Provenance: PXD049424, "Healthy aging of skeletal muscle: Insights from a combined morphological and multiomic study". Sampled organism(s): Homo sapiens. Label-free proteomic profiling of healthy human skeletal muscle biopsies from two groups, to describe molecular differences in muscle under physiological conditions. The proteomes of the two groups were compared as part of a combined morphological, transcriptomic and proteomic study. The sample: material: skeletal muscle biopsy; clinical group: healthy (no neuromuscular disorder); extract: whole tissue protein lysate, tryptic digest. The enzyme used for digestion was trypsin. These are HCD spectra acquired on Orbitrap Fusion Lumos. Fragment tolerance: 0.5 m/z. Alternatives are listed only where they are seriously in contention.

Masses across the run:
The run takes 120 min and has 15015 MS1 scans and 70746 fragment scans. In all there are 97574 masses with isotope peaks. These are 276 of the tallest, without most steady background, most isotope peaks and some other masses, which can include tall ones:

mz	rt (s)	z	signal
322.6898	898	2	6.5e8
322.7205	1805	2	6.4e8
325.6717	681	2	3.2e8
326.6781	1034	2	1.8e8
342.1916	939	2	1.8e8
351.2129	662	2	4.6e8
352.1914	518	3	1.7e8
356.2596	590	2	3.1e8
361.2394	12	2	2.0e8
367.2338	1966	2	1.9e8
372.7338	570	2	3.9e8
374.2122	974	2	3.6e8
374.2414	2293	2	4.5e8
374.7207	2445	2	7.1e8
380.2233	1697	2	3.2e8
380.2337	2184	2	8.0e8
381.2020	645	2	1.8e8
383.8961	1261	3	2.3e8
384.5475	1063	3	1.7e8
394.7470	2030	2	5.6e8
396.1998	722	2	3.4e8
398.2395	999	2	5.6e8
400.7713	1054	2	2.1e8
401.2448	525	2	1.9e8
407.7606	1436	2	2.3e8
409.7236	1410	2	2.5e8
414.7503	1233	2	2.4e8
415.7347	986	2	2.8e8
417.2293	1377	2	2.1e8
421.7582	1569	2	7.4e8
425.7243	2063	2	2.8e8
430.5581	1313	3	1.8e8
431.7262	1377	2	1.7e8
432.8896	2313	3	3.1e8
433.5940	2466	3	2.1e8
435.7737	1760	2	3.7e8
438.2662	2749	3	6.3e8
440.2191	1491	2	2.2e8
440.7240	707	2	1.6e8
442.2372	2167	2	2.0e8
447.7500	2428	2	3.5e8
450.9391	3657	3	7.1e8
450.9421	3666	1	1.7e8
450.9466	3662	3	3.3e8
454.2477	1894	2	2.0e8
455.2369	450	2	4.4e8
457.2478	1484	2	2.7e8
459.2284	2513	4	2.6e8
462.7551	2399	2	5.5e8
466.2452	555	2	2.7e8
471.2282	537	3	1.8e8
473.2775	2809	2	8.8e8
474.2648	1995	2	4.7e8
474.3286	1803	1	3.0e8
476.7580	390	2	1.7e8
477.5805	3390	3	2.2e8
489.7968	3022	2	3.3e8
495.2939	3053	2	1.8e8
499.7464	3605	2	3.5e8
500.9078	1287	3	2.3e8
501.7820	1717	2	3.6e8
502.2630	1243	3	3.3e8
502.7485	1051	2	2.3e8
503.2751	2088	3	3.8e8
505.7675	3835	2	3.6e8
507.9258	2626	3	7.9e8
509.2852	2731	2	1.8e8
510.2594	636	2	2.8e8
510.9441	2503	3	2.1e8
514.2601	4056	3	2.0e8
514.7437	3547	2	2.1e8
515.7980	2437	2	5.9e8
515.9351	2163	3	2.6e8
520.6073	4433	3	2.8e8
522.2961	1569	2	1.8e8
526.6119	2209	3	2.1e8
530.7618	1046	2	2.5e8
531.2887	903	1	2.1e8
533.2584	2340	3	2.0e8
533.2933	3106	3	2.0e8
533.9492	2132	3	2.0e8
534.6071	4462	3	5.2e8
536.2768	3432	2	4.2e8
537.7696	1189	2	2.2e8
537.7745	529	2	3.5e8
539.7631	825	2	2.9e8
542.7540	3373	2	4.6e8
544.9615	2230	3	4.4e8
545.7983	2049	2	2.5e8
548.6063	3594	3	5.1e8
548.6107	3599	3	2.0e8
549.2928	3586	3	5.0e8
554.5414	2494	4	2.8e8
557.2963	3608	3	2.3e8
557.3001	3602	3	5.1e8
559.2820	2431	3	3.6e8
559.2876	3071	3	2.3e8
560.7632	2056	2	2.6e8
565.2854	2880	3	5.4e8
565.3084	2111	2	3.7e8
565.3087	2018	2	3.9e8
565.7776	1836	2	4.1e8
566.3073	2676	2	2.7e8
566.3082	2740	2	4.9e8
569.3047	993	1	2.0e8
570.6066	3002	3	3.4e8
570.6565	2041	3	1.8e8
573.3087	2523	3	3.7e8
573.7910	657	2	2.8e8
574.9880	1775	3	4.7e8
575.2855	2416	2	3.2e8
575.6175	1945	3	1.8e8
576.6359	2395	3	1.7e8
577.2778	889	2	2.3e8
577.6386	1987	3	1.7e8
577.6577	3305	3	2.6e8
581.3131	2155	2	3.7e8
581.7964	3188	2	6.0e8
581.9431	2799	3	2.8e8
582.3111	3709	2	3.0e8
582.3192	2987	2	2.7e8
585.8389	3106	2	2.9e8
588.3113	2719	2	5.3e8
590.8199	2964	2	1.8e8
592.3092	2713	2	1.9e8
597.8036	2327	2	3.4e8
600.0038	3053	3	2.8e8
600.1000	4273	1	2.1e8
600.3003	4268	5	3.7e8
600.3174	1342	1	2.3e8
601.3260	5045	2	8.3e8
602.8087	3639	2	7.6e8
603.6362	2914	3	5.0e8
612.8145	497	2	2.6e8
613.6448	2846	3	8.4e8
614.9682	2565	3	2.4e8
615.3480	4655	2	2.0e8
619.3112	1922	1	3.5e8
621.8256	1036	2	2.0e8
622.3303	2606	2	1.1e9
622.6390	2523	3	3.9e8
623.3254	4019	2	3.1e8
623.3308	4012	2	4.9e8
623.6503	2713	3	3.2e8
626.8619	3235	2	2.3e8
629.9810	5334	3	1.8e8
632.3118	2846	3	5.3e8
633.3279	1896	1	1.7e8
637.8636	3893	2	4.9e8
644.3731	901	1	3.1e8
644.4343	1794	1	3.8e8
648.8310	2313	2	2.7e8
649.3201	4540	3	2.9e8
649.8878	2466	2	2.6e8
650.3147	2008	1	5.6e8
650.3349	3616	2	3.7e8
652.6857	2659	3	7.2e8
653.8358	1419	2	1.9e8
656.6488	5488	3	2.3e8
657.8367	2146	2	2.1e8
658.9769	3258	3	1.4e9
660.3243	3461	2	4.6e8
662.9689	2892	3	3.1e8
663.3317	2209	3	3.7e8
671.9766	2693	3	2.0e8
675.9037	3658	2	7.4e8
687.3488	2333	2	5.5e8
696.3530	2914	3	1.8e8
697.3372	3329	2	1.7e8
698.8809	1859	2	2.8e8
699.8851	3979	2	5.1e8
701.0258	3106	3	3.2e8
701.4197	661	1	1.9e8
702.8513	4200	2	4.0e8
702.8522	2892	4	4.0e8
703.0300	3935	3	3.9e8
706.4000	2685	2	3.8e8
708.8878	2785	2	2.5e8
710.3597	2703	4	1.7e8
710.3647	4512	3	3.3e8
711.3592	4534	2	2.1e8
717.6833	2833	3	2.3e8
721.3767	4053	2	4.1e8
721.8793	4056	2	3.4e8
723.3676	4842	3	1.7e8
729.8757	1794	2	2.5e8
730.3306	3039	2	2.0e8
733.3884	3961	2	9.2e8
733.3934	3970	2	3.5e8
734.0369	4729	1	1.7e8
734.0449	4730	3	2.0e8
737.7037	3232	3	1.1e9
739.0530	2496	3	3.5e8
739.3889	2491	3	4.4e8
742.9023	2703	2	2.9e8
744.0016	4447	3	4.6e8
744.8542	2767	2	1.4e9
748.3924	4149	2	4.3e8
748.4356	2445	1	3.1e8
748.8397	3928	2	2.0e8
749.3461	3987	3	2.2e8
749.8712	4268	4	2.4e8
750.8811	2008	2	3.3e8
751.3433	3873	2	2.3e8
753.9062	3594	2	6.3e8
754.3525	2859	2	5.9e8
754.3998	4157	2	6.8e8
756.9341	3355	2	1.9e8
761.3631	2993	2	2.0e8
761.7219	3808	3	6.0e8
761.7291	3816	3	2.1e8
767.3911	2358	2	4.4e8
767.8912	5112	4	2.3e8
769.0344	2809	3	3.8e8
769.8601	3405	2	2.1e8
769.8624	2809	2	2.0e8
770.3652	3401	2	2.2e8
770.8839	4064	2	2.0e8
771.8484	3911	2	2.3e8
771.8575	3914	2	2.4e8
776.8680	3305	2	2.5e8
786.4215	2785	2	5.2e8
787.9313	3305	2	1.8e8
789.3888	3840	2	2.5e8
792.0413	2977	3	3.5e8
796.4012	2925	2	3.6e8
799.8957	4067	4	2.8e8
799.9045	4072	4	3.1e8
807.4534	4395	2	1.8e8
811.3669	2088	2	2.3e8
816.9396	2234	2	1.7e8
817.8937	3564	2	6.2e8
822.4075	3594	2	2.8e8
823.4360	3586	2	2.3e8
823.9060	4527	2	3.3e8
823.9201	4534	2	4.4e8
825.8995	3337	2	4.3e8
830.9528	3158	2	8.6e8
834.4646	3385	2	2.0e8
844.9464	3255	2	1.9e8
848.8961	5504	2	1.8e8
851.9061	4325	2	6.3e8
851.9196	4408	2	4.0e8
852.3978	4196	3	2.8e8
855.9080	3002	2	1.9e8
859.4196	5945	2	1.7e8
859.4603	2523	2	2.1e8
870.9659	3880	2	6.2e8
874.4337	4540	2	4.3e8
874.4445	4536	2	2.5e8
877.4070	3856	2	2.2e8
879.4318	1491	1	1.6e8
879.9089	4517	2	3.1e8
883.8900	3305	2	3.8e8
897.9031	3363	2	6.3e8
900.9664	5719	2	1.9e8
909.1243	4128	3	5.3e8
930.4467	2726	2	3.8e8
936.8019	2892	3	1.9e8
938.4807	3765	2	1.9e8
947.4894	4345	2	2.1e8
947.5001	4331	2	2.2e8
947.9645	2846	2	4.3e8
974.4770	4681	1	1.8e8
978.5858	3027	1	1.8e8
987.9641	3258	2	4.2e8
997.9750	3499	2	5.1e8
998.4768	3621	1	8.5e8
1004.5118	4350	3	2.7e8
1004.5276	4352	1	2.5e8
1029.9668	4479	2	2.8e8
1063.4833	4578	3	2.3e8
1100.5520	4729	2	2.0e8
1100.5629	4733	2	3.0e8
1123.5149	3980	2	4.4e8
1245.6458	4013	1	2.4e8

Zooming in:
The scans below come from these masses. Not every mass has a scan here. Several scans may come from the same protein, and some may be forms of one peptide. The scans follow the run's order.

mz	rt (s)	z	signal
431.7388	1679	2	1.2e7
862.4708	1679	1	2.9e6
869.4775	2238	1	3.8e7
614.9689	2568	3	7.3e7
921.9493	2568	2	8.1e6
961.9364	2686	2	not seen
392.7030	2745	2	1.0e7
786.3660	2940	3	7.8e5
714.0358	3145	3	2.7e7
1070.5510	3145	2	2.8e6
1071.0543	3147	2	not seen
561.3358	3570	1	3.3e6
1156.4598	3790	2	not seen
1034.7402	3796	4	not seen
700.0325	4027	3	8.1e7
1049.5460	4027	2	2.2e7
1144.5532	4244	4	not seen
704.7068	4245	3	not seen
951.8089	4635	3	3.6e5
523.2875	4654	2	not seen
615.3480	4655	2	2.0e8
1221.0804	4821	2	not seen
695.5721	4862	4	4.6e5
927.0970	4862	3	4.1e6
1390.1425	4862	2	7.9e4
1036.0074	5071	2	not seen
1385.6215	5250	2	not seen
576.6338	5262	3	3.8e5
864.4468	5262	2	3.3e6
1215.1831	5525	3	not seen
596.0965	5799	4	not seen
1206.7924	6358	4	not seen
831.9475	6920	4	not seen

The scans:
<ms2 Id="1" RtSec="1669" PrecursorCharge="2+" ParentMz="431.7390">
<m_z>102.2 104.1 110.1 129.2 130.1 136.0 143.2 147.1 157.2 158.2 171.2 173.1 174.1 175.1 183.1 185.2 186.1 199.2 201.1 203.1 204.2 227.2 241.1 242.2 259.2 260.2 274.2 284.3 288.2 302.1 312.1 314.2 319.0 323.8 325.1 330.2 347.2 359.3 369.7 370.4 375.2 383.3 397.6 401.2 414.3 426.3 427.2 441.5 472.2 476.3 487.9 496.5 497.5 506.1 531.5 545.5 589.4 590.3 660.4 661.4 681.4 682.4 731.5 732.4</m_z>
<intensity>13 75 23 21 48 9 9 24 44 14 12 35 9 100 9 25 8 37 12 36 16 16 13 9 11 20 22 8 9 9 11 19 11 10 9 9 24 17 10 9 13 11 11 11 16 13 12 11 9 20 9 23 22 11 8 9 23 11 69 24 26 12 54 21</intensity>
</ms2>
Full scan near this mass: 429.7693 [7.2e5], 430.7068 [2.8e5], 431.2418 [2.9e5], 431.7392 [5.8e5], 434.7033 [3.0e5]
Peptide: MAALESLK (confidence 90%)
Source protein: Myomesin-1 (MYOM1, P52179)
Annotated peaks: 147.1: y1 +K, 260.2: y2 +L, 347.2: y3 +S, 476.3: y4 +E, 589.4: y5 +L, 660.4: y6 +A, 731.5: y7 +A, 203.1: b2 +MA, 274.2: b3 +A, 129.2: y1-H2O, 130.1: y1-NH3, 175.1: a2, 590.3: y5 iso1, 661.4: y6 iso1, 732.4: y7 iso1

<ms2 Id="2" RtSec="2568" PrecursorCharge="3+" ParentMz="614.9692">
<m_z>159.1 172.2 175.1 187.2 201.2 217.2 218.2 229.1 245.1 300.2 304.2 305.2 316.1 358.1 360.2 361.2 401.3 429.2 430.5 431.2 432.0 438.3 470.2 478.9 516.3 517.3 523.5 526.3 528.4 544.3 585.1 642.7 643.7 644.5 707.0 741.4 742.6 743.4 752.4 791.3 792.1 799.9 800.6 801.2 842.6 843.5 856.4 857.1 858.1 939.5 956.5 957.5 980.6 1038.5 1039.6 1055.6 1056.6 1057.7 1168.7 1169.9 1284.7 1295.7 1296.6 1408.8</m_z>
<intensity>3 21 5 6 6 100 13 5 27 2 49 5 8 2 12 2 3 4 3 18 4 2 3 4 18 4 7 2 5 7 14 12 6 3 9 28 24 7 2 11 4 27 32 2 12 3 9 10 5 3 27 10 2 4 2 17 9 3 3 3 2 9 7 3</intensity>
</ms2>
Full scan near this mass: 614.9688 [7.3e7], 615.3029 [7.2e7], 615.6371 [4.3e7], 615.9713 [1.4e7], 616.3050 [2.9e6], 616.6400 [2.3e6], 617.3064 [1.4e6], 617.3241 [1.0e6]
Peptide: MLDAEDIVNTPKPDER (confidence 99%)
Source protein: Alpha-actinin-2 (ACTN2, P35609)
Annotated peaks: 175.1: y1 +R, 304.2: y2 +E, 516.3: y4 +PD, 741.4: y6 +PK, 842.6: y7 +T, 956.5: y8 +N, 478.9: y8 2+, 1055.6: y9 +V, 528.4: y9 2+, 1168.7: y10 +I, 585.1: y10 2+, 642.7: y11 2+ +D, 707.0: y12 2+ +E, 799.9: y14 2+ +DA, 856.4: y15 2+ +L, 245.1: b2 +ML, 360.2: b3 +D, 431.2: b4 +A, 401.3: y3-H2O, 939.5: y8-NH3, 1038.5: y9-NH3, 217.2: a2, 361.2: b3 iso1, 432.0: b4 iso1, 517.3: y4 iso1, 843.5: y7 iso1, 957.5: y8 iso1, 1039.6: y9-NH3 iso1, 1056.6: y9 iso1

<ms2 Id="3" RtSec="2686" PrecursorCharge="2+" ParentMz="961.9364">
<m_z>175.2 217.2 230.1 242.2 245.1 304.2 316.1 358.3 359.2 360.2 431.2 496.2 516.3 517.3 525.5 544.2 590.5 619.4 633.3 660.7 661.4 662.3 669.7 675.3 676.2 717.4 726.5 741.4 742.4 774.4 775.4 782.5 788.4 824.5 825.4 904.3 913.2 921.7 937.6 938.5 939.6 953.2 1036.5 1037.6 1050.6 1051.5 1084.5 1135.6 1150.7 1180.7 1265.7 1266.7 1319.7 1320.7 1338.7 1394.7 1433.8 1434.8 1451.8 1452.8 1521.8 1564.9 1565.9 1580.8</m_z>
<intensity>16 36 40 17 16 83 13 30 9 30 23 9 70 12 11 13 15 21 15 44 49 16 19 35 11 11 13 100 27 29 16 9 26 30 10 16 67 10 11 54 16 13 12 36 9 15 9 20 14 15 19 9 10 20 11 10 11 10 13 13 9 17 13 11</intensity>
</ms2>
Relative to scan 2, this peptide measures about 79.97 Da heavier. The peaks in common include that scan's b2, b3, b4, y1, y2, y4 and y6. Shifted by that mass: scan 2's y8 to 1036.5, y9 to 1135.6.
Peptide: MLDAEDIVNT(ph)PKPDER (confidence 99%)
Source protein: Alpha-actinin-2 (ACTN2, P35609)
Annotated peaks: 175.2: y1 +R, 304.2: y2 +E, 516.3: y4 +PD, 741.4: y6 +PK, 1036.5: y8 +NT(ph), 1135.6: y9 +V, 782.5: y13 2+, 245.1: b2 +ML, 360.2: b3 +D, 431.2: b4 +A, 675.3: b6 +ED, 788.4: b7 +I, 824.5: y7-H3PO4, 938.5: y8-H3PO4, 1037.6: y9-H3PO4, 1150.7: y10-H3PO4, 1265.7: y11-H3PO4, 633.3: y11-H3PO4 2+, 1394.7: y12-H3PO4, 1580.8: y14-H3PO4, 1084.5: b10-H3PO4, 1521.8: b14-H3PO4, 217.2: a2, 913.2: precursor-H3PO4 2+, 953.2: precursor-H2O 2+, 517.3: y4 iso1, 676.2: b6 iso1, 742.4: y6 iso1, 825.4: y7-H3PO4 iso1, 939.6: y8-H3PO4 iso1, 1266.7: y11-H3PO4 iso1

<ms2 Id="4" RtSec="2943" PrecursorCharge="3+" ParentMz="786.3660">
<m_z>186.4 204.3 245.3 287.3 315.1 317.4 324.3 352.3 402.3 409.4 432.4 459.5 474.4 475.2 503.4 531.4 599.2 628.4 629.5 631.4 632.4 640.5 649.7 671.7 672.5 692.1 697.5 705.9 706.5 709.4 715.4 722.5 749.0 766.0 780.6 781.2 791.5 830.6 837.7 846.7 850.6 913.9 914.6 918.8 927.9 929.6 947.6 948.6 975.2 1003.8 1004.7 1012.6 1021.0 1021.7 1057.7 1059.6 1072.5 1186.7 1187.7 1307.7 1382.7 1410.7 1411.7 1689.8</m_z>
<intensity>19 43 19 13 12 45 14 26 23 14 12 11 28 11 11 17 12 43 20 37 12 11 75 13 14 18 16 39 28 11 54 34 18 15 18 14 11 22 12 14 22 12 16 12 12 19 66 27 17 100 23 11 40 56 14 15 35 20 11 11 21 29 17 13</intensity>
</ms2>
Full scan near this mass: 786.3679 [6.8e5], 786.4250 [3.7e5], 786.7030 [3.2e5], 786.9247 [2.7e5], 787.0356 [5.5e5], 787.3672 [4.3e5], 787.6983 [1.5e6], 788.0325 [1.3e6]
Peptide: unassigned

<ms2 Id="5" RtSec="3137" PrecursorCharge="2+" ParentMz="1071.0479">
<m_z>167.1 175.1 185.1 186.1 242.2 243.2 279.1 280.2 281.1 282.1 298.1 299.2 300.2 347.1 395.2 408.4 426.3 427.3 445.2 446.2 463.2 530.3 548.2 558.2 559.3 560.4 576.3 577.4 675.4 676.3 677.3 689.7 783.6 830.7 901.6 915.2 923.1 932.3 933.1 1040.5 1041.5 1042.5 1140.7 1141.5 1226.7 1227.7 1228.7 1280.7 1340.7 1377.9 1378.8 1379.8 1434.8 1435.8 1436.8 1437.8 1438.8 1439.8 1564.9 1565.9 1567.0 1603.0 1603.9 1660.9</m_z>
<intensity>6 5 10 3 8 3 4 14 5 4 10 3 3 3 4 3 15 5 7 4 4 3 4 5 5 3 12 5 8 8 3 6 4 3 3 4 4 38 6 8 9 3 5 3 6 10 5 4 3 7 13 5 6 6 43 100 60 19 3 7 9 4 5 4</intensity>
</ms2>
Peptide: YDPSLKPLSVSYDQ(deam)ATSLR (confidence 60%)
Source protein: Carbonic anhydrase 2 (CA2, P00918), if the peptide is right
Annotated peaks: 175.1: y1 +R, 676.3: y6, 1041.5: y9 +SYD, 1140.7: y10 +V, 1227.7: y11 +S, 1340.7: y12 +L, 1437.8: y13 +P, 1565.9: y14 +K, 932.3: y17 2+ +PSL, 279.1: b2 +YD, 463.2: b4 +PS, 576.3: b5 +L, 530.3: y5-NH3, 1660.9: y15-H2O, 445.2: b4-H2O, 558.2: b5-H2O, 548.2: a5, 1567.0: a14, 577.4: b5 iso1, 677.3: y6 iso1, 1042.5: y9 iso1, 1141.5: y10 iso1, 1228.7: y11 iso1, 1438.8: y13 iso1

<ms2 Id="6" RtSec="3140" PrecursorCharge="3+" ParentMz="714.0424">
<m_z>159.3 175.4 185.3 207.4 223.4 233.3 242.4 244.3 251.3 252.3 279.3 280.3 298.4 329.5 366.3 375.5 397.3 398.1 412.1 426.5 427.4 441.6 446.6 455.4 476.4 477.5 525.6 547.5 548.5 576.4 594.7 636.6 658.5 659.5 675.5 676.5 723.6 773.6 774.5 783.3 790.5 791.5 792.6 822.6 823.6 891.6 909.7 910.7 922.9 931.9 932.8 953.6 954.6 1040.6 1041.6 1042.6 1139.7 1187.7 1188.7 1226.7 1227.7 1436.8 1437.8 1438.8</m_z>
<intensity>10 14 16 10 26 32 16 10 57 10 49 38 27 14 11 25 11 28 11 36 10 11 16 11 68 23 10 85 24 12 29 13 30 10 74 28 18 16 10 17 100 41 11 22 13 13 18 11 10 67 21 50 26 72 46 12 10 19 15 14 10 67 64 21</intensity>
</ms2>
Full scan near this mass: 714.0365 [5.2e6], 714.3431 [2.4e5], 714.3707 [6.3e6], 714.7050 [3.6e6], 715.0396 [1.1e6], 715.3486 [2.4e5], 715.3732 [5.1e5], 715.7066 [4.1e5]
Peptide: YDPSLKPLSVSYDQATSLR (confidence 90%)
Source protein: Carbonic anhydrase 2 (CA2, P00918)
Annotated peaks: 375.5: y3 +SLR, 476.4: y4 +T, 547.5: y5 +A, 675.5: y6 +Q, 790.5: y7 +D, 953.6: y8 +Y, 1040.6: y9 +S, 1139.7: y10 +V, 1226.7: y11 +S, 1436.8: y13 +PL, 783.3: y14 2+ +K, 931.9: y17 2+ +PSL, 279.3: b2 +YD, 576.4: b5 +PSL, 1187.7: b11, 594.7: b11 2+, 251.3: a2, 773.6: a7 or y7-NH3, 477.5: y4 iso1, 548.5: y5 iso1, 676.5: y6 iso1, 791.5: y7 iso1, 954.6: y8 iso1, 1041.6: y9 iso1, 1188.7: b11 iso1, 1227.7: y11 iso1, 1437.8: y13 iso1

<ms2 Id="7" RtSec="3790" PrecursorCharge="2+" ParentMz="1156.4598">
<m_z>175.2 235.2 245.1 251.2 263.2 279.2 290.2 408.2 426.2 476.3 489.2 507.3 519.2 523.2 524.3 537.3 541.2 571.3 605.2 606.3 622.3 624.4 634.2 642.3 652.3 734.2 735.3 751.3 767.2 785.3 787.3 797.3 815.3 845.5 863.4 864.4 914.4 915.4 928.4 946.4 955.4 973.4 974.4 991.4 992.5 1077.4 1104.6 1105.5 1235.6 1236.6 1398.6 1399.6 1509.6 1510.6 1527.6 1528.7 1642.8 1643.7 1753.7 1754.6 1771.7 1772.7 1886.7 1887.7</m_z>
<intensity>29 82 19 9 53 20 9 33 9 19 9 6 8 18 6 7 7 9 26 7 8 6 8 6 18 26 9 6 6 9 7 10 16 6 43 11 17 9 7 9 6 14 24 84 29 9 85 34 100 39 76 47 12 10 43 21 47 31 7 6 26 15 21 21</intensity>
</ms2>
Peptide: YVYDEDEYMIQEEEWDR (confidence 90%)
Source protein: Alpha-actinin-2 (ACTN2, P35609)
Annotated peaks: 175.2: y1 +R, 290.2: y2 +D, 476.3: y3 +W, 605.2: y4 +E, 734.2: y5 +E, 863.4: y6 +E, 991.4: y7 +Q, 1104.6: y8 +I, 1235.6: y9 +M, 1398.6: y10 +Y, 1527.6: y11 +E, 1642.8: y12 +D, 1771.7: y13 +E, 1886.7: y14 +D, 263.2: b2 +YV, 426.2: b3 +Y, 541.2: b4 +D, 785.3: b6 +ED, 914.4: b7 +E, 1077.4: b8 +Y, 845.5: y6-H2O, 973.4: y7-H2O, 974.4: y7-NH3, 1509.6: y11-H2O, 1753.7: y13-H2O, 245.1: b2-H2O, 408.2: b3-H2O, 523.2: b4-H2O, 652.3: b5-H2O, 767.2: b6-H2O, 235.2: a2, 642.3: a5, 606.3: y4 iso1, 735.3: y5 iso1, 864.4: y6 iso1, 915.4: b7 iso1, 992.5: y7 iso1, 1105.5: y8 iso1, 1236.6: y9 iso1, 1399.6: y10 iso1, 1528.7: y11 iso1, 1643.7: y12 iso1, 1754.6: y13-H2O iso1, 1772.7: y13 iso1, 1887.7: y14 iso1

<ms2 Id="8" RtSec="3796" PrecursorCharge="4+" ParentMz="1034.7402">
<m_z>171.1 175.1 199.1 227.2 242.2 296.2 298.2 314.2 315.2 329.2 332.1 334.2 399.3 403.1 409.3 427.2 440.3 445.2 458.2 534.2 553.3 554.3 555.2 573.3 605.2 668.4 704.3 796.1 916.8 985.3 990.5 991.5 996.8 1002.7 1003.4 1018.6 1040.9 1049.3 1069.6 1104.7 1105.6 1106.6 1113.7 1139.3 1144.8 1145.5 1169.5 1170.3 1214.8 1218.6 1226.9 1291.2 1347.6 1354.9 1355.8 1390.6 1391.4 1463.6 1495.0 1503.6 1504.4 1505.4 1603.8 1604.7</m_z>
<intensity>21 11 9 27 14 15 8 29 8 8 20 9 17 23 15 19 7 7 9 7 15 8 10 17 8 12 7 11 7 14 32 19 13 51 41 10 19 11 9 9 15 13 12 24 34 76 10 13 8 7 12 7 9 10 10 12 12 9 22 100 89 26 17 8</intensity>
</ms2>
Peptide: AVASEDMPESLPEAEQLLQQ(deam)HAGIKDEIDGHQDSYQR (confidence 25%); or AVASEDMPESLPEAEQLLQQHAGIKDEIDGHQ(deam)DSYQR (confidence 20%); or AVASEDMPESLPEAEQLLQ(deam)QHAGIKDEIDGHQDSYQR (confidence 15%); or AVASEDMPESLPEAEQLLQQHAGIKDEIDGHQDSYQR isolated at M+1 (confidence 10%)
Source protein: Spectrin beta chain, erythrocytic (SPTB, P11277), if the peptide is right
Annotated peaks under the best match: 175.1: y1 +R, 553.3: y4 +SYQ, 668.4: y5 +D, 990.5: y8 +GHQ, 1218.6: y10 +ID, 1347.6: y11 +E, 796.1: y13 2+ +KD, 916.8: y16 2+ +AGI, 1113.7: y19 2+ +QQ(deam)H, 1170.3: y20 2+ +L, 1390.6: y24 2+, 1503.6: y26 2+ +PE, 1002.7: y26 3+, 1603.8: y28 2+ +SL, 1069.6: y28 3+, 171.1: b2 +AV, 242.2: b3 +A, 329.2: b4 +S, 458.2: b5 +E, 573.3: b6 +D, 704.3: b7 +M, 1104.7: y19-H2O 2+, 440.3: b5-H2O, 555.2: b6-H2O, 1144.8: y30 3+ or b21-NH3 2+, 1226.9: y21 2+ or y32 3+, 991.5: y8 iso1

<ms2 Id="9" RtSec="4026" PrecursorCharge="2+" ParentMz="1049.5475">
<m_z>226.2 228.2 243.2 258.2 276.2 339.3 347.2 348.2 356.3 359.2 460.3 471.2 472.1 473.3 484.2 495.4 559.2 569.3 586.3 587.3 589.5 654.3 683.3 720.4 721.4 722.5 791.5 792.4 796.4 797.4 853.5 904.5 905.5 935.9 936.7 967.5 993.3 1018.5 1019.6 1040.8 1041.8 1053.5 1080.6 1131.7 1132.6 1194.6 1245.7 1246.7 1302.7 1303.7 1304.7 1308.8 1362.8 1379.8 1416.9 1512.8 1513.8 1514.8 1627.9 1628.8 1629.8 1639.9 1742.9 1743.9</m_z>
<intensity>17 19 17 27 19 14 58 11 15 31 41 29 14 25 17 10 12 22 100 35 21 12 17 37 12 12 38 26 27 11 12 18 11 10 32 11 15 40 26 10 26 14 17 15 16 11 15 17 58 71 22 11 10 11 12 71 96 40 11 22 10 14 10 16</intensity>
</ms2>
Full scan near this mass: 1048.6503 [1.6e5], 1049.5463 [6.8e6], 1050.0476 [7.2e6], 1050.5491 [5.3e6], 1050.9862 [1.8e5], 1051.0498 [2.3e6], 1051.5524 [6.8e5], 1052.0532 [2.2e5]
Peptide: LNKDDPIGNINLAMEIAEK (confidence 99%)
Source protein: Alpha-actinin-2 (ACTN2, P35609)
Annotated peaks: 276.2: y2 +EK, 347.2: y3 +A, 460.3: y4 +I, 720.4: y6 +ME, 791.5: y7 +A, 904.5: y8 +L, 1018.5: y9 +N, 1131.7: y10 +I, 1245.7: y11 +N, 1302.7: y12 +G, 1512.8: y14 +PI, 1627.9: y15 +D, 1742.9: y16 +D, 935.9: y17 2+ +K, 993.3: y18 2+ +N, 228.2: b2 +LN, 356.3: b3 +K, 471.2: b4 +D, 586.3: b5 +D, 683.3: b6 +P, 796.4: b7 +I, 853.5: b8 +G, 967.5: b9 +N, 1080.6: b10 +I, 1194.6: b11 +N, 258.2: y2-H2O, 339.3: b3-NH3, 569.3: b5-NH3, 1040.8: precursor-H2O 2+, 587.3: b5 iso1, 721.4: y6 iso1, 797.4: b7 iso1, 905.5: y8 iso1, 1019.6: y9 iso1

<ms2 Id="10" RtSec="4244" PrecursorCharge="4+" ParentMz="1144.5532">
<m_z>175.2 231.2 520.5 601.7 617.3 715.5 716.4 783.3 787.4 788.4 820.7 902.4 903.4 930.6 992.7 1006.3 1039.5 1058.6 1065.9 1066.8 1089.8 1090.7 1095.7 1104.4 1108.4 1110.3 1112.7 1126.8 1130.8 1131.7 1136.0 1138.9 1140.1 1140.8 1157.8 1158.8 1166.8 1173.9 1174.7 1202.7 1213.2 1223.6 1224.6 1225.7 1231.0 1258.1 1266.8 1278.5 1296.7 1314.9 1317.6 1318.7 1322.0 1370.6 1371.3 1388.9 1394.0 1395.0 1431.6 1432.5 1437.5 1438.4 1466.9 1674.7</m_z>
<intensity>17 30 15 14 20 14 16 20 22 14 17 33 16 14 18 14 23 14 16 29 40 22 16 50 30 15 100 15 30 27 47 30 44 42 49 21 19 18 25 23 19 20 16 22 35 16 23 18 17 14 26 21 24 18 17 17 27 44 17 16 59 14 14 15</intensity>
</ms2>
Peptide: KHEAFESDLAAHQDRVEQ(deam)IAAIAQELNELDYHDAVNVNDR (confidence 25%); or KHEAFESDLAAHQ(deam)DRVEQIAAIAQELNELDYHDAVNVNDR (confidence 25%); or KHEAFESDLAAHQDRVEQIAAIAQELN(deam)ELDYHDAVNVNDR (confidence 15%); or KHEAFESDLAAHQDRVEQIAAIAQELNELDYHDAVNVNDR isolated at M+1 (confidence 10%)
Source protein: Alpha-actinin-2 (ACTN2, P35609), if the peptide is right
Annotated peaks under the best match: 175.2: y1 +R, 617.3: y5, 716.4: y6 +V, 787.4: y7 +A, 902.4: y8 +D, 1039.5: y9 +H, 1202.7: y10 +Y, 1317.6: y11 +D, 1371.3: y24 2+, 1437.5: y38 3+, 1138.9: b20 2+, 1174.7: b21 2+ +A, 1231.0: b22 2+ +I, 1266.8: b23 2+ +A, 930.6: b25 3+ +QE, 1006.3: b27 3+ +LN, 520.5: y9 2+ or b9-H2O 2+, 1322.0: y35 3+ or b24-H2O 2+, 1140.1: precursor-H2O 4+, 788.4: y7 iso1, 903.4: y8 iso1

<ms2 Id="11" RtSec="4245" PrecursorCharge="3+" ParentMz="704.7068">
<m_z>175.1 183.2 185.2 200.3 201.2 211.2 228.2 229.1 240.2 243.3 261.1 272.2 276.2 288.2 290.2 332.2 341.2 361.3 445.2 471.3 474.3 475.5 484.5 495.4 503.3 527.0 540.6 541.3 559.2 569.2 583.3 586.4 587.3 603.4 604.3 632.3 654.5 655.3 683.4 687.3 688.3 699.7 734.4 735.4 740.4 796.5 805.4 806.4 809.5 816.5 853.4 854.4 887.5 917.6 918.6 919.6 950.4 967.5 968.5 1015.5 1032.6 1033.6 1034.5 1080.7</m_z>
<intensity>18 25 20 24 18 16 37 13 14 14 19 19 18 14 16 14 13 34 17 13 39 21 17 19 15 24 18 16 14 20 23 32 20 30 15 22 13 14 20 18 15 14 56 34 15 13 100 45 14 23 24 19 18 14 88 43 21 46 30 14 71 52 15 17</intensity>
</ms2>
Against scan 9, this peptide measures about 14.02 Da heavier. The peaks in common include that scan's b2, b4, b5, b6, b7, b8, b9 and b10. Moved by the same mass: scan 9's y2 to 290.2, y3 to 361.3, y4 to 474.3, y6 to 734.4, y7 to 805.4.
Peptide: LNKDDPIGNINLAMEIAE(me)K (confidence 80%); or LNKDDPIGNINLAMEIAEK(me) (confidence 10%)
Source protein: Alpha-actinin-2 (ACTN2, P35609)
Annotated peaks under the best match: 290.2: y2 +E(me)K, 361.3: y3 +A, 474.3: y4 +I, 603.4: y5 +E, 734.4: y6 +M, 805.4: y7 +A, 918.6: y8 +L, 1032.6: y9 +N, 228.2: b2 +LN, 471.3: b4 +KD, 586.4: b5 +D, 683.4: b6 +P, 796.5: b7 +I, 853.4: b8 +G, 967.5: b9 +N, 484.5: b9 2+, 1080.7: b10 +I, 654.5: b12 2+ +NL, 272.2: y2-H2O, 1015.5: y9-NH3, 211.2: b2-NH3, 200.3: a2, 604.3: y5 iso1, 735.4: y6 iso1, 806.4: y7 iso1, 919.6: y8 iso1, 968.5: b9 iso1, 1033.6: y9 iso1

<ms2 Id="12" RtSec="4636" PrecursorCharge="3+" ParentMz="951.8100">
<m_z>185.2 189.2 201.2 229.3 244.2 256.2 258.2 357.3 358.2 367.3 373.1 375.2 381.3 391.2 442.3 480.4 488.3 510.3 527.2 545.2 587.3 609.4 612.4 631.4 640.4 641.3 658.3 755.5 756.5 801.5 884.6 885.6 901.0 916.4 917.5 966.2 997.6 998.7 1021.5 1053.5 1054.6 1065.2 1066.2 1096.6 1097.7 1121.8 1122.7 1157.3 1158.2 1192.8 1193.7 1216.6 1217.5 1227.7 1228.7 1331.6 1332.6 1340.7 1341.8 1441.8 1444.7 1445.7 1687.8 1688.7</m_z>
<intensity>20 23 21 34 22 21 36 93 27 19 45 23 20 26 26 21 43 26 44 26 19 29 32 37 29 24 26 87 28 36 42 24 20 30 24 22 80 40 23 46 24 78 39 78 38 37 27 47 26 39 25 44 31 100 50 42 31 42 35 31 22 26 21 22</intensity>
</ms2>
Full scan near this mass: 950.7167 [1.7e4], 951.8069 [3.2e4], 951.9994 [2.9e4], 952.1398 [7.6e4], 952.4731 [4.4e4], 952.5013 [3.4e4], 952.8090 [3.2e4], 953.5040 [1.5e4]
Peptide: VEQIAAIAQELNELDYHDAVNVNDR(me) (confidence 75%); or VEQIAAIAQELNELDYHDAVNVND(me)R (confidence 15%)
Source protein: Alpha-actinin-2 (ACTN2, P35609)
Annotated peaks under the best match: 189.2: y1 +R(me), 631.4: y5, 801.5: y7 +AV, 916.4: y8 +D, 1053.5: y9 +H, 1216.6: y10 +Y, 1331.6: y11 +D, 1444.7: y12 +L, 1687.8: y14 +NE, 1065.2: y18 2+, 1121.8: y19 2+ +I, 1157.3: y20 2+ +A, 1192.8: y21 2+ +A, 229.3: b2 +VE, 357.3: b3 +Q, 612.4: b6 +IAA, 201.2: a2, 442.3: a4, 527.2: y9 2+ or b10 2+, 901.0: y15 2+ or b16 2+, 358.2: b3 iso1, 1054.6: y9 iso1, 1217.5: y10 iso1, 1332.6: y11 iso1, 1688.7: y14 iso1

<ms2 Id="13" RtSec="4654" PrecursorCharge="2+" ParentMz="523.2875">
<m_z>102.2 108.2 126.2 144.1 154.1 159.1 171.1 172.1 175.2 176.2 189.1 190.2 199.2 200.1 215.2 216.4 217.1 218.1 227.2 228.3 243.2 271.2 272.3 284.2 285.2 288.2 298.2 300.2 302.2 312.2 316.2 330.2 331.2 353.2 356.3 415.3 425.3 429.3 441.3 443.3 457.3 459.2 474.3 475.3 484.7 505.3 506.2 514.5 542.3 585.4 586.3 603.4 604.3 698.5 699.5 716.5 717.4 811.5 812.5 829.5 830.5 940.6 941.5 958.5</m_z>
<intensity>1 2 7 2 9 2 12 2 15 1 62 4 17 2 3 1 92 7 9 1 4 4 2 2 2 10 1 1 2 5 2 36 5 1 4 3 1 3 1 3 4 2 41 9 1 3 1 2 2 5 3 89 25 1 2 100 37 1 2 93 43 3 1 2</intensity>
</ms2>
Peptide: SELLEWIR (confidence 99%)
Source protein: Alpha-actinin-2 (ACTN2, P35609) (or a close relative)
Annotated peaks: 175.2: y1 +R, 288.2: y2 +I, 474.3: y3 +W, 603.4: y4 +E, 716.5: y5 +L, 829.5: y6 +L, 217.1: b2 +SE, 330.2: b3 +L, 443.3: b4 +L, 271.2: y2-NH3, 457.3: y3-NH3, 585.4: y4-H2O, 940.6: y7-H2O, 199.2: b2-H2O, 312.2: b3-H2O, 425.3: b4-H2O, 189.1: a2, 514.5: precursor-H2O 2+, 159.1: immonium W, 475.3: y3 iso1, 604.3: y4 iso1, 717.4: y5 iso1, 830.5: y6 iso1

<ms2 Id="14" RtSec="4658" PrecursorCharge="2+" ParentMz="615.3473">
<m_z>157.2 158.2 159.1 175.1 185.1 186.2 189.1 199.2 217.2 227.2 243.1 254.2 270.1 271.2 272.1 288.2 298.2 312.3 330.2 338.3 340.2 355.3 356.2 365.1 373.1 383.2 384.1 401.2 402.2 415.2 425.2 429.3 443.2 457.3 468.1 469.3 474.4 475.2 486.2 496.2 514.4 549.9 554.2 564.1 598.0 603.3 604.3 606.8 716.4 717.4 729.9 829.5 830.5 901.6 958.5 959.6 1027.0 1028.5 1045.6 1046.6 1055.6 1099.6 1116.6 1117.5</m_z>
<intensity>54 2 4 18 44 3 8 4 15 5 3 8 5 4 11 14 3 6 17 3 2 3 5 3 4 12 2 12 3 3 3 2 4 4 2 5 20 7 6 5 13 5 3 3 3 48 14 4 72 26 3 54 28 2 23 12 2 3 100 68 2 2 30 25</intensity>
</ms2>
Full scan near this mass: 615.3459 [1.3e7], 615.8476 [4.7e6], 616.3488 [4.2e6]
Relative to scan 13, the neutral mass is about 184.12 Da heavier. Recurring here: that scan's y1, y2, y3, y4, y5 and y6. Shifted by that mass: scan 13's b2 to 401.2 (b4 here), b3 to 514.4 (b5 here).
Peptide: LASELLEWIR (confidence 99%)
Source protein: Alpha-actinin-2 (ACTN2, P35609) (or a close relative)
Annotated peaks: 175.1: y1 +R, 288.2: y2 +I, 474.4: y3 +W, 603.3: y4 +E, 716.4: y5 +L, 829.5: y6 +L, 958.5: y7 +E, 1045.6: y8 +S, 1116.6: y9 +A, 185.1: b2 +LA, 272.1: b3 +S, 401.2: b4 +E, 514.4: b5 +L, 1055.6: b9, 270.1: y2-H2O, 457.3: y3-NH3, 1028.5: y8-NH3, 1099.6: y9-NH3, 254.2: b3-H2O, 383.2: b4-H2O, 496.2: b5-H2O, 157.2: a2, 373.1: a4, 159.1: immonium W, 384.1: b4-H2O iso1, 402.2: b4 iso1, 475.2: y3 iso1, 604.3: y4 iso1, 717.4: y5 iso1, 830.5: y6 iso1, 959.6: y7 iso1, 1046.6: y8 iso1, 1117.5: y9 iso1

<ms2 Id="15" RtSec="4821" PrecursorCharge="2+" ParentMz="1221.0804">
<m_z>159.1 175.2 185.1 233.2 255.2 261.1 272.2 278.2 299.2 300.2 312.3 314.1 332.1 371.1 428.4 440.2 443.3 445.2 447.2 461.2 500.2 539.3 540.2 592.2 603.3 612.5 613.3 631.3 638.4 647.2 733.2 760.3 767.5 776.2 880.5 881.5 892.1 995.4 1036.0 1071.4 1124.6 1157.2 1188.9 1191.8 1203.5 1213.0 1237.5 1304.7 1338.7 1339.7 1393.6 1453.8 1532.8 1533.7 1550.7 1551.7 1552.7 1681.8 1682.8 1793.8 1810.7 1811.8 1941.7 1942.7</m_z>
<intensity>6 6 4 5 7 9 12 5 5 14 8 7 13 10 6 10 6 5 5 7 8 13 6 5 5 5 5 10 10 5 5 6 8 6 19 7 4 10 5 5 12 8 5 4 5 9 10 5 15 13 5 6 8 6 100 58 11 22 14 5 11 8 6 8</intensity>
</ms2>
Peptide: WLAEMEMPDTLEDLEVVQHR (confidence 99%)
Source protein: Spectrin beta chain, erythrocytic (SPTB, P11277)
Annotated peaks: 175.2: y1 +R, 312.3: y2 +H, 440.2: y3 +Q, 539.3: y4 +V, 638.4: y5 +V, 767.5: y6 +E, 880.5: y7 +L, 995.4: y8 +D, 1124.6: y9 +E, 1237.5: y10 +L, 1338.7: y11 +T, 1453.8: y12 +D, 1550.7: y13 +P, 1681.8: y14 +M, 1810.7: y15 +E, 1036.0: y17 2+ +EM, 1071.4: y18 2+ +A, 300.2: b2 +WL, 371.1: b3 +A, 500.2: b4 +E, 631.3: b5 +M, 760.3: b6 +E, 1532.8: y13-H2O, 1793.8: y15-NH3, 613.3: b5-H2O, 272.2: a2, 603.3: a5, 1213.0: precursor-NH3 2+, 881.5: y7 iso1, 1339.7: y11 iso1, 1551.7: y13 iso1, 1682.8: y14 iso1, 1811.8: y15 iso1

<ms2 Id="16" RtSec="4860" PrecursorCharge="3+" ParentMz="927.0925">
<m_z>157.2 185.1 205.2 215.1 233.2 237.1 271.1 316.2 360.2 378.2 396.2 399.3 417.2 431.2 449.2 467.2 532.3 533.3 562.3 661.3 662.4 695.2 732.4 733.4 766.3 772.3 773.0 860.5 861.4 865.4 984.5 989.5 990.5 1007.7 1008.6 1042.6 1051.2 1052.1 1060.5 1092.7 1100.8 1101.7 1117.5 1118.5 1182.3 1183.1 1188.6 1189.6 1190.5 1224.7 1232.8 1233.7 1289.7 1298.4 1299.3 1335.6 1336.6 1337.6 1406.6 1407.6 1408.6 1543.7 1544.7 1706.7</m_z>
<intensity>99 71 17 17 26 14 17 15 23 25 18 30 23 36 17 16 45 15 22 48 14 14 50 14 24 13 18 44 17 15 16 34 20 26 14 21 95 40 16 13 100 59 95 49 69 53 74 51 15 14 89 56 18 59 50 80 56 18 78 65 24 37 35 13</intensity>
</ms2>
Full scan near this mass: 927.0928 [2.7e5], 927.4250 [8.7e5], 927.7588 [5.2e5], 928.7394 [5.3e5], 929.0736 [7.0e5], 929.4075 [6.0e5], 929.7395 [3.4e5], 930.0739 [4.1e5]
Peptide: AIMTYVSC(cam)FYHAFAGAEQAETAANR (confidence 99%)
Source protein: Alpha-actinin-2 (ACTN2, P35609) (or a close relative)
Annotated peaks: 360.2: y3 +ANR, 431.2: y4 +A, 532.3: y5 +T, 661.3: y6 +E, 732.4: y7 +A, 860.5: y8 +Q, 989.5: y9 +E, 1060.5: y10 +A, 1117.5: y11 +G, 1188.6: y12 +A, 1335.6: y13 +F, 1406.6: y14 +A, 1543.7: y15 +H, 772.3: y15 2+, 1706.7: y16 +Y, 1007.7: y18 2+ +C(cam)F, 1051.2: y19 2+ +S, 1100.8: y20 2+ +V, 1182.3: y21 2+ +Y, 1232.8: y22 2+ +T, 1298.4: y23 2+ +M, 185.1: b2 +AI, 316.2: b3 +M, 417.2: b4 +T, 766.3: b7 +YVS, 271.1: y2-H2O, 399.3: b4-H2O, 562.3: b5-H2O, 157.2: a2, 533.3: y5 iso1, 662.4: y6 iso1, 733.4: y7 iso1, 861.4: y8 iso1, 990.5: y9 iso1, 1118.5: y11 iso1, 1189.6: y12 iso1, 1336.6: y13 iso1, 1407.6: y14 iso1, 1544.7: y15 iso1

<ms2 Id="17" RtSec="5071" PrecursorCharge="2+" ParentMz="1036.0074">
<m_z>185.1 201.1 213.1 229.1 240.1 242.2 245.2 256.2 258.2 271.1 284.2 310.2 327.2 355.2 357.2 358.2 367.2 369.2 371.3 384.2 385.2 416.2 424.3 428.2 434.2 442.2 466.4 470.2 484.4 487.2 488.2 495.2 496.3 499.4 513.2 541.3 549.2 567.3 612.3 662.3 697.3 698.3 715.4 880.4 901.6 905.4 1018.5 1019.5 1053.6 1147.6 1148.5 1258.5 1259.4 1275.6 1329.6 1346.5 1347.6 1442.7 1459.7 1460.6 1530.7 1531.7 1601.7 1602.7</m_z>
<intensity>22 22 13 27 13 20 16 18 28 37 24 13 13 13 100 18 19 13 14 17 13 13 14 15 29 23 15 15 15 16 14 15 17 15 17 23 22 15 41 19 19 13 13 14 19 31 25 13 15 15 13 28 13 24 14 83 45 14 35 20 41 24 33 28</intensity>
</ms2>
Peptide: VEQIAAIAQELNELDYHD (confidence 99%)
Source protein: Alpha-actinin-2 (ACTN2, P35609)
Annotated peaks: 271.1: y2 +HD, 434.2: y3 +Y, 549.2: y4 +D, 662.3: y5 +L, 905.4: y7 +NE, 1018.5: y8 +L, 1147.6: y9 +E, 1275.6: y10 +Q, 1346.5: y11 +A, 1459.7: y12 +I, 1530.7: y13 +A, 1601.7: y14 +A, 229.1: b2 +VE, 357.2: b3 +Q, 470.2: b4 +I, 541.3: b5 +A, 612.3: b6 +A, 1053.6: b10, 416.2: y3-H2O, 1258.5: y10-NH3, 1329.6: y11-NH3, 201.1: a2, 442.2: a4, 358.2: b3 iso1, 1019.5: y8 iso1, 1148.5: y9 iso1, 1259.4: y10-NH3 iso1, 1347.6: y11 iso1, 1460.6: y12 iso1, 1531.7: y13 iso1, 1602.7: y14 iso1

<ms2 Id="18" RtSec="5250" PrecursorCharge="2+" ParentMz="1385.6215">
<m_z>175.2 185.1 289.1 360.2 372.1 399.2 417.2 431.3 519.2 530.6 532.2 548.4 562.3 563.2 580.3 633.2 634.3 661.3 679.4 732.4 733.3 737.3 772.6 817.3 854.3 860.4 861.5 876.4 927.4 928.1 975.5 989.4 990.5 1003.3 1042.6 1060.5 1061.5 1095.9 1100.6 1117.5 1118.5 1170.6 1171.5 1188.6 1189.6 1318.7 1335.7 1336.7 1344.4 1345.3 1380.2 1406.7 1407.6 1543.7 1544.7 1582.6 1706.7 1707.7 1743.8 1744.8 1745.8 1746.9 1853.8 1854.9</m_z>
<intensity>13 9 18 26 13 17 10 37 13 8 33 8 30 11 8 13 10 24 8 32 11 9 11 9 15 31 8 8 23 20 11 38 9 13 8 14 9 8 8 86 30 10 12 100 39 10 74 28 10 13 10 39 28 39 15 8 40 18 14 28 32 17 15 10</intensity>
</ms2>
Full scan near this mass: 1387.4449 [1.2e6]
Compared with scan 16, this peptide measures about 9.03 Da lighter. Shared peaks include that scan's y10, y11, y12, y13, y14, y15, y15 2+ and y16. Moved by the same mass, divided by the ion's charge: scan 16's y20 2+ to 1095.9.
Peptide: AIMTYVSC(triox)FYHAFAGAEQAETAANR (confidence 90%)
Source protein: Alpha-actinin-2 (ACTN2, P35609) (or a close relative)
Annotated peaks: 175.2: y1 +R, 289.1: y2 +N, 360.2: y3 +A, 431.3: y4 +A, 532.2: y5 +T, 661.3: y6 +E, 732.4: y7 +A, 860.4: y8 +Q, 989.4: y9 +E, 1060.5: y10 +A, 1117.5: y11 +G, 1188.6: y12 +A, 1335.7: y13 +F, 1406.7: y14 +A, 1543.7: y15 +H, 772.6: y15 2+, 1706.7: y16 +Y, 1853.8: y17 +F, 927.4: y17 2+, 1095.9: y20 2+ +VSC(triox), 185.1: b2 +AI, 417.2: b4 +MT, 580.3: b5 +Y, 679.4: b6 +V, 1582.6: b13, 1042.6: y10-H2O, 1171.5: y12-NH3, 1318.7: y13-NH3, 399.2: b4-H2O, 562.3: b5-H2O, 1170.6: y12-H2O or b21 2+, 563.2: b5-H2O iso1, 733.3: y7 iso1, 861.5: y8 iso1, 990.5: y9 iso1, 1061.5: y10 iso1, 1118.5: y11 iso1, 1189.6: y12 iso1, 1336.7: y13 iso1, 1407.6: y14 iso1, 1544.7: y15 iso1, 1707.7: y16 iso1, 1854.9: y17 iso1

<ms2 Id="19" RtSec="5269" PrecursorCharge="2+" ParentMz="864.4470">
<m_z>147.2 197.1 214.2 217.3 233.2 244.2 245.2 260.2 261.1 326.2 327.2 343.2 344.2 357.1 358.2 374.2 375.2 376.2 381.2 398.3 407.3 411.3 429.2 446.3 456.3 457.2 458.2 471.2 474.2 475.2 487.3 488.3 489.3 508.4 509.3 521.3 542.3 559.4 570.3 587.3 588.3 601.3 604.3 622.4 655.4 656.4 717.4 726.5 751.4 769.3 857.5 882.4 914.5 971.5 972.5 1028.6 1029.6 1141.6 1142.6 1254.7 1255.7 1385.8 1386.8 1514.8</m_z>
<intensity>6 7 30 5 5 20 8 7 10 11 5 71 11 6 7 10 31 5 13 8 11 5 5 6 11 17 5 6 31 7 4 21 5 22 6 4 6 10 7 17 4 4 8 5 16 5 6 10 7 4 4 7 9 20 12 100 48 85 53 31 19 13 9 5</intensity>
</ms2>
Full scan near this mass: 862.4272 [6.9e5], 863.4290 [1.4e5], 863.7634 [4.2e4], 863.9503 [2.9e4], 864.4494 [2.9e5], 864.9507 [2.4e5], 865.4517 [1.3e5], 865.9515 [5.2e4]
Peptide: VNEMIIGGGMAFTFLK (confidence 99%)
Source protein: Phosphoglycerate kinase 1 (PGK1, P00558)
Annotated peaks: 147.2: y1 +K, 260.2: y2 +L, 407.3: y3 +F, 508.4: y4 +T, 655.4: y5 +F, 726.5: y6 +A, 857.5: y7 +M, 914.5: y8 +G, 971.5: y9 +G, 1028.6: y10 +G, 1141.6: y11 +I, 1254.7: y12 +I, 1385.8: y13 +M, 1514.8: y14 +E, 214.2: b2 +VN, 343.2: b3 +E, 474.2: b4 +M, 587.3: b5 +I, 197.1: b2-NH3, 326.2: b3-NH3, 456.3: b4-H2O, 457.2: b4-NH3, 570.3: b5-NH3, 446.3: a4, 559.4: a5, 458.2: b4-NH3 iso1, 475.2: b4 iso1, 509.3: y4 iso1, 588.3: b5 iso1, 656.4: y5 iso1, 972.5: y9 iso1, 1029.6: y10 iso1, 1142.6: y11 iso1, 1255.7: y12 iso1, 1386.8: y13 iso1

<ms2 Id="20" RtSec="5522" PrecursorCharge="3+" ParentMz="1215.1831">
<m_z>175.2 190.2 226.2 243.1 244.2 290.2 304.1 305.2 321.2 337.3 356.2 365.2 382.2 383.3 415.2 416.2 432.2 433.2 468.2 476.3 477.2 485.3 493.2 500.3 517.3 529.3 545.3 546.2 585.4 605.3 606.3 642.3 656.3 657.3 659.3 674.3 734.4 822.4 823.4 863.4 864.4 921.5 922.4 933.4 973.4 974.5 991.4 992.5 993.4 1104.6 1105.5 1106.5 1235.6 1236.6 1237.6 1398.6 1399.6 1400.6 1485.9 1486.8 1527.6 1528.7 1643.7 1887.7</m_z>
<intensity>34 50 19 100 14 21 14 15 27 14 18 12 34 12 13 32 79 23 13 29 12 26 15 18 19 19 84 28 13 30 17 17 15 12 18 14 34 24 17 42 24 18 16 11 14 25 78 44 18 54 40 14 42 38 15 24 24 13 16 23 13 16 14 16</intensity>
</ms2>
Relative to scan 7, this peptide measures about 1331.62 Da heavier. The peaks in common include that scan's y4, y5, y6, y7, y8, y9, y10 and y11.
Peptide: (ac)-M(ox)NQIEPGVQYNYVYDEDEYMIQEEEWDR (confidence 99%)
Source protein: Alpha-actinin-2 (ACTN2, P35609)
Annotated peaks: 175.2: y1 +R, 290.2: y2 +D, 476.3: y3 +W, 605.3: y4 +E, 734.4: y5 +E, 863.4: y6 +E, 991.4: y7 +Q, 1104.6: y8 +I, 1235.6: y9 +M, 1398.6: y10 +Y, 1527.6: y11 +E, 1485.9: y23 2+, 190.2: b1 +(ac)-M(ox), 304.1: b2 +N, 432.2: b3 +Q, 545.3: b4 +I, 674.3: b5 +E, 973.4: y7-H2O, 974.5: y7-NH3, 1399.6: y21-H2O 2+, 415.2: b3-NH3, 656.3: b5-H2O, 517.3: a4, 433.2: b3 iso1, 477.2: y3 iso1, 546.2: b4 iso1, 864.4: y6 iso1, 992.5: y7 iso1, 1105.5: y8 iso1, 1236.6: y9 iso1

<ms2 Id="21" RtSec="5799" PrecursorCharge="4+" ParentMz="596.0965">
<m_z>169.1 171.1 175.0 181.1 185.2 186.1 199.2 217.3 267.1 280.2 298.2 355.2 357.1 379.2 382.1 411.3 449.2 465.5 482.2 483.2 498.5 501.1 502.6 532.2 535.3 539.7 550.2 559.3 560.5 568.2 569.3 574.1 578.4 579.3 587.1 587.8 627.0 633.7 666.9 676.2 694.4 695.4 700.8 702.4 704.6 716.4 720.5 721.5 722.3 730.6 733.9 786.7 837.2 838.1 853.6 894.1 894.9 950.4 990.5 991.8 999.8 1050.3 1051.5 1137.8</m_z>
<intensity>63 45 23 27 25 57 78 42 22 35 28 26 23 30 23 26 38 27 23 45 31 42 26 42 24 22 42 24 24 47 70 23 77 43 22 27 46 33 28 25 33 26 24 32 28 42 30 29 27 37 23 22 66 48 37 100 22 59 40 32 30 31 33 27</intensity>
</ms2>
Peptide: GQPTVLLTLAHIFHHFAPLLR (confidence 99%)
Source protein: E3 ubiquitin-protein ligase RNF123 (RNF123, Q5XPI4)
Annotated peaks: 175.0: y1 +R, 498.5: y4 +PLL, 569.3: y5 +A, 716.4: y6 +F, 853.6: y7 +H, 990.5: y8 +H, 1137.8: y9 +F, 694.4: y11 2+ +HI, 786.7: y13 2+ +LA, 837.2: y14 2+ +T, 950.4: y16 2+ +LL, 633.7: y16 3+, 999.8: y17 2+ +V, 666.9: y17 3+, 1050.3: y18 2+ +T, 186.1: b2 +GQ, 483.2: b5 +PTV

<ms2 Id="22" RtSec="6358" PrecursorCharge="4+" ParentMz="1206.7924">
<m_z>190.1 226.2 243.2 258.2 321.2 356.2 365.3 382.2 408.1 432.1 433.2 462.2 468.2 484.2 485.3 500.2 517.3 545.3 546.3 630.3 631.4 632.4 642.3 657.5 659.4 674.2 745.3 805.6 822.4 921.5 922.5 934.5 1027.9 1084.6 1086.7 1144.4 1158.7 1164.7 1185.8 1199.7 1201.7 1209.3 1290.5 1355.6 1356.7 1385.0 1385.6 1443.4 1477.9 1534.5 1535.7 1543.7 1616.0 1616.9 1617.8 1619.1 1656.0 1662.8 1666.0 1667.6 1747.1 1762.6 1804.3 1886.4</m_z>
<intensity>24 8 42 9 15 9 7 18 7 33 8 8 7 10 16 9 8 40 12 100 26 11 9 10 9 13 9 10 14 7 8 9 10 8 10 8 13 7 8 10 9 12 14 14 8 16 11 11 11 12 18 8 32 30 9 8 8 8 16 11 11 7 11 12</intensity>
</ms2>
Compared with scan 20, the neutral mass is about 1180.61 Da heavier. Shared peaks include that scan's b1, b3, b4 and b5. Moved by the same mass: scan 20's y1 to 1355.6 (y11 here).
Peptide: (ac)-M(ox)NQIEPGVQYNYVYDEDEYMIQEEEWDRDLLLDPAWEK (confidence 90%)
Source protein: Alpha-actinin-2 (ACTN2, P35609)
Annotated peaks: 462.2: y3 +WEK, 630.3: y5 +PA, 745.3: y6 +D, 1084.6: y9 +LLL, 1199.7: y10 +D, 1355.6: y11 +R, 1086.7: y17 2+, 1290.5: y20 2+ +YMI, 1534.5: y24 2+, 1616.0: y25 2+ +Y, 1747.1: y27 2+ +YV, 190.1: b1 +(ac)-M(ox), 432.1: b3 +NQ, 545.3: b4 +I, 674.2: b5 +E, 258.2: y2-H2O, 517.3: a4, 433.2: b3 iso1, 546.3: b4 iso1, 631.4: y5 iso1, 1356.7: y11 iso1

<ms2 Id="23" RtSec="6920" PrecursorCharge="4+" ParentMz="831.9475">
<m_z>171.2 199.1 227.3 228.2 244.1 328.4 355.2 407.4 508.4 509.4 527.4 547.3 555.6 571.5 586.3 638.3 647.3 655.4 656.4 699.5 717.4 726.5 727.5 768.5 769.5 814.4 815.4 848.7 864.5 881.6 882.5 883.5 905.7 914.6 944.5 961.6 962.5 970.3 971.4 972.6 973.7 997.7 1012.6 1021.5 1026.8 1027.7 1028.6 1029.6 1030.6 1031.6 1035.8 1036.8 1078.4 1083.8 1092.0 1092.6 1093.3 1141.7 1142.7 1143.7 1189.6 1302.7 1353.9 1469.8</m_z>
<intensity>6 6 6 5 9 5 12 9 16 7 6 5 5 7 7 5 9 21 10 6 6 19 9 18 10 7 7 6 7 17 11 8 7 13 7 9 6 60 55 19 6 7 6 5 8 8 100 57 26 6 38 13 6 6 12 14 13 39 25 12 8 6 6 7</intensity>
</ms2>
Peptide: VADKIQLINNMLDKVNEMIIGGGMAFTFLK isolated at M+1 (confidence 80%)
Source protein: Phosphoglycerate kinase 1 (PGK1, P00558), if the peptide is right
Annotated peaks: 407.4: y3 +FLK, 508.4: y4 +T, 726.5: y6 +AF, 914.6: y8 +GM, 1028.6: y10 +GG, 1141.7: y11 +I, 571.5: y11 2+, 171.2: b2 +VA, 527.4: b5 +DKI, 768.5: b7 +QL, 881.6: b8 +I, 555.6: b10 2+ +NN, 1353.9: b12 +ML, 848.7: b15 2+ +DKV, 905.7: b16 2+ +N, 970.3: b17 2+ +E, 647.3: b17 3+, 1035.8: b18 2+ +M, 1092.0: b19 2+ +I, 1026.8: b18-H2O 2+, 655.4: y5 or b6, 727.5: y6 iso1, 769.5: b7 iso1, 882.5: b8 iso1, 1029.6: y10 iso1, 1142.7: y11 iso1

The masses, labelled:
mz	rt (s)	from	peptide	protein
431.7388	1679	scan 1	MAALESLK	MYOM1
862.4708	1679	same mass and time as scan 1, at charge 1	MAALESLK	MYOM1
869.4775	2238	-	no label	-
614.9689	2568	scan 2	MLDAEDIVNTPKPDER	ACTN2
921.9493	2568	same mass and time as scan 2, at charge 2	MLDAEDIVNTPKPDER	ACTN2
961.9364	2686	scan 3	MLDAEDIVNT(ph)PKPDER	ACTN2
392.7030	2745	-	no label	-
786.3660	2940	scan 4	no label	-
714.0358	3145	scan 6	YDPSLKPLSVSYDQATSLR	CA2
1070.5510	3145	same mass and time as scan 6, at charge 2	YDPSLKPLSVSYDQATSLR	CA2
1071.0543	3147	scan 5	YDPSLKPLSVSYDQ(deam)ATSLR (uncertain)	CA2, if the peptide is right
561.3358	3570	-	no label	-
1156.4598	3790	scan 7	YVYDEDEYMIQEEEWDR	ACTN2
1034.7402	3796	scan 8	AVASEDMPESLPEAEQLLQQ(deam)HAGIKDEIDGHQDSYQR (only a guess)	SPTB, if the peptide is right
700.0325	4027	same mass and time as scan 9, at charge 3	LNKDDPIGNINLAMEIAEK	ACTN2
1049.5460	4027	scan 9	LNKDDPIGNINLAMEIAEK	ACTN2
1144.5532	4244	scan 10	KHEAFESDLAAHQDRVEQ(deam)IAAIAQELNELDYHDAVNVNDR (only a guess)	ACTN2, if the peptide is right
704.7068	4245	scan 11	LNKDDPIGNINLAMEIAE(me)K (site uncertain)	ACTN2
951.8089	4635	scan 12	VEQIAAIAQELNELDYHDAVNVNDR(me) (site uncertain)	ACTN2
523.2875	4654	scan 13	SELLEWIR	ACTN2 (or a close relative)
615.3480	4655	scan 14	LASELLEWIR	ACTN2 (or a close relative)
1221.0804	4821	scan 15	WLAEMEMPDTLEDLEVVQHR	SPTB
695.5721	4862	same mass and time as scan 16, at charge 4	AIMTYVSC(cam)FYHAFAGAEQAETAANR	ACTN2 (or a close relative)
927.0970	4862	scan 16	AIMTYVSC(cam)FYHAFAGAEQAETAANR	ACTN2 (or a close relative)
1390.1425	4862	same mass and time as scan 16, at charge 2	AIMTYVSC(cam)FYHAFAGAEQAETAANR	ACTN2 (or a close relative)
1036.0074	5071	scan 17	VEQIAAIAQELNELDYHD	ACTN2
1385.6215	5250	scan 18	AIMTYVSC(triox)FYHAFAGAEQAETAANR	ACTN2 (or a close relative)
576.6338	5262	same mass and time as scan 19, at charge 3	VNEMIIGGGMAFTFLK	PGK1
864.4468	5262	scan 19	VNEMIIGGGMAFTFLK	PGK1
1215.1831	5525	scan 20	(ac)-M(ox)NQIEPGVQYNYVYDEDEYMIQEEEWDR	ACTN2
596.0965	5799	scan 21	GQPTVLLTLAHIFHHFAPLLR	RNF123
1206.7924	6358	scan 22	(ac)-M(ox)NQIEPGVQYNYVYDEDEYMIQEEEWDRDLLLDPAWEK	ACTN2
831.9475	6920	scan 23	VADKIQLINNMLDKVNEMIIGGGMAFTFLK isolated at M+1 (uncertain)	PGK1, if the peptide is right

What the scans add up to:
- Scans 2, 3, 7, 9, 11, 12, 13, 14, 16, 17, 18, 20 and 22: 10 peptides of Alpha-actinin-2 (ACTN2, P35609). These scans cover residues 1-38, 203-221, 228-268, 289-298 and 458-482 of its 894 residues. 3 of the peptides could also come from a close relative. Scan 10 may belong here too.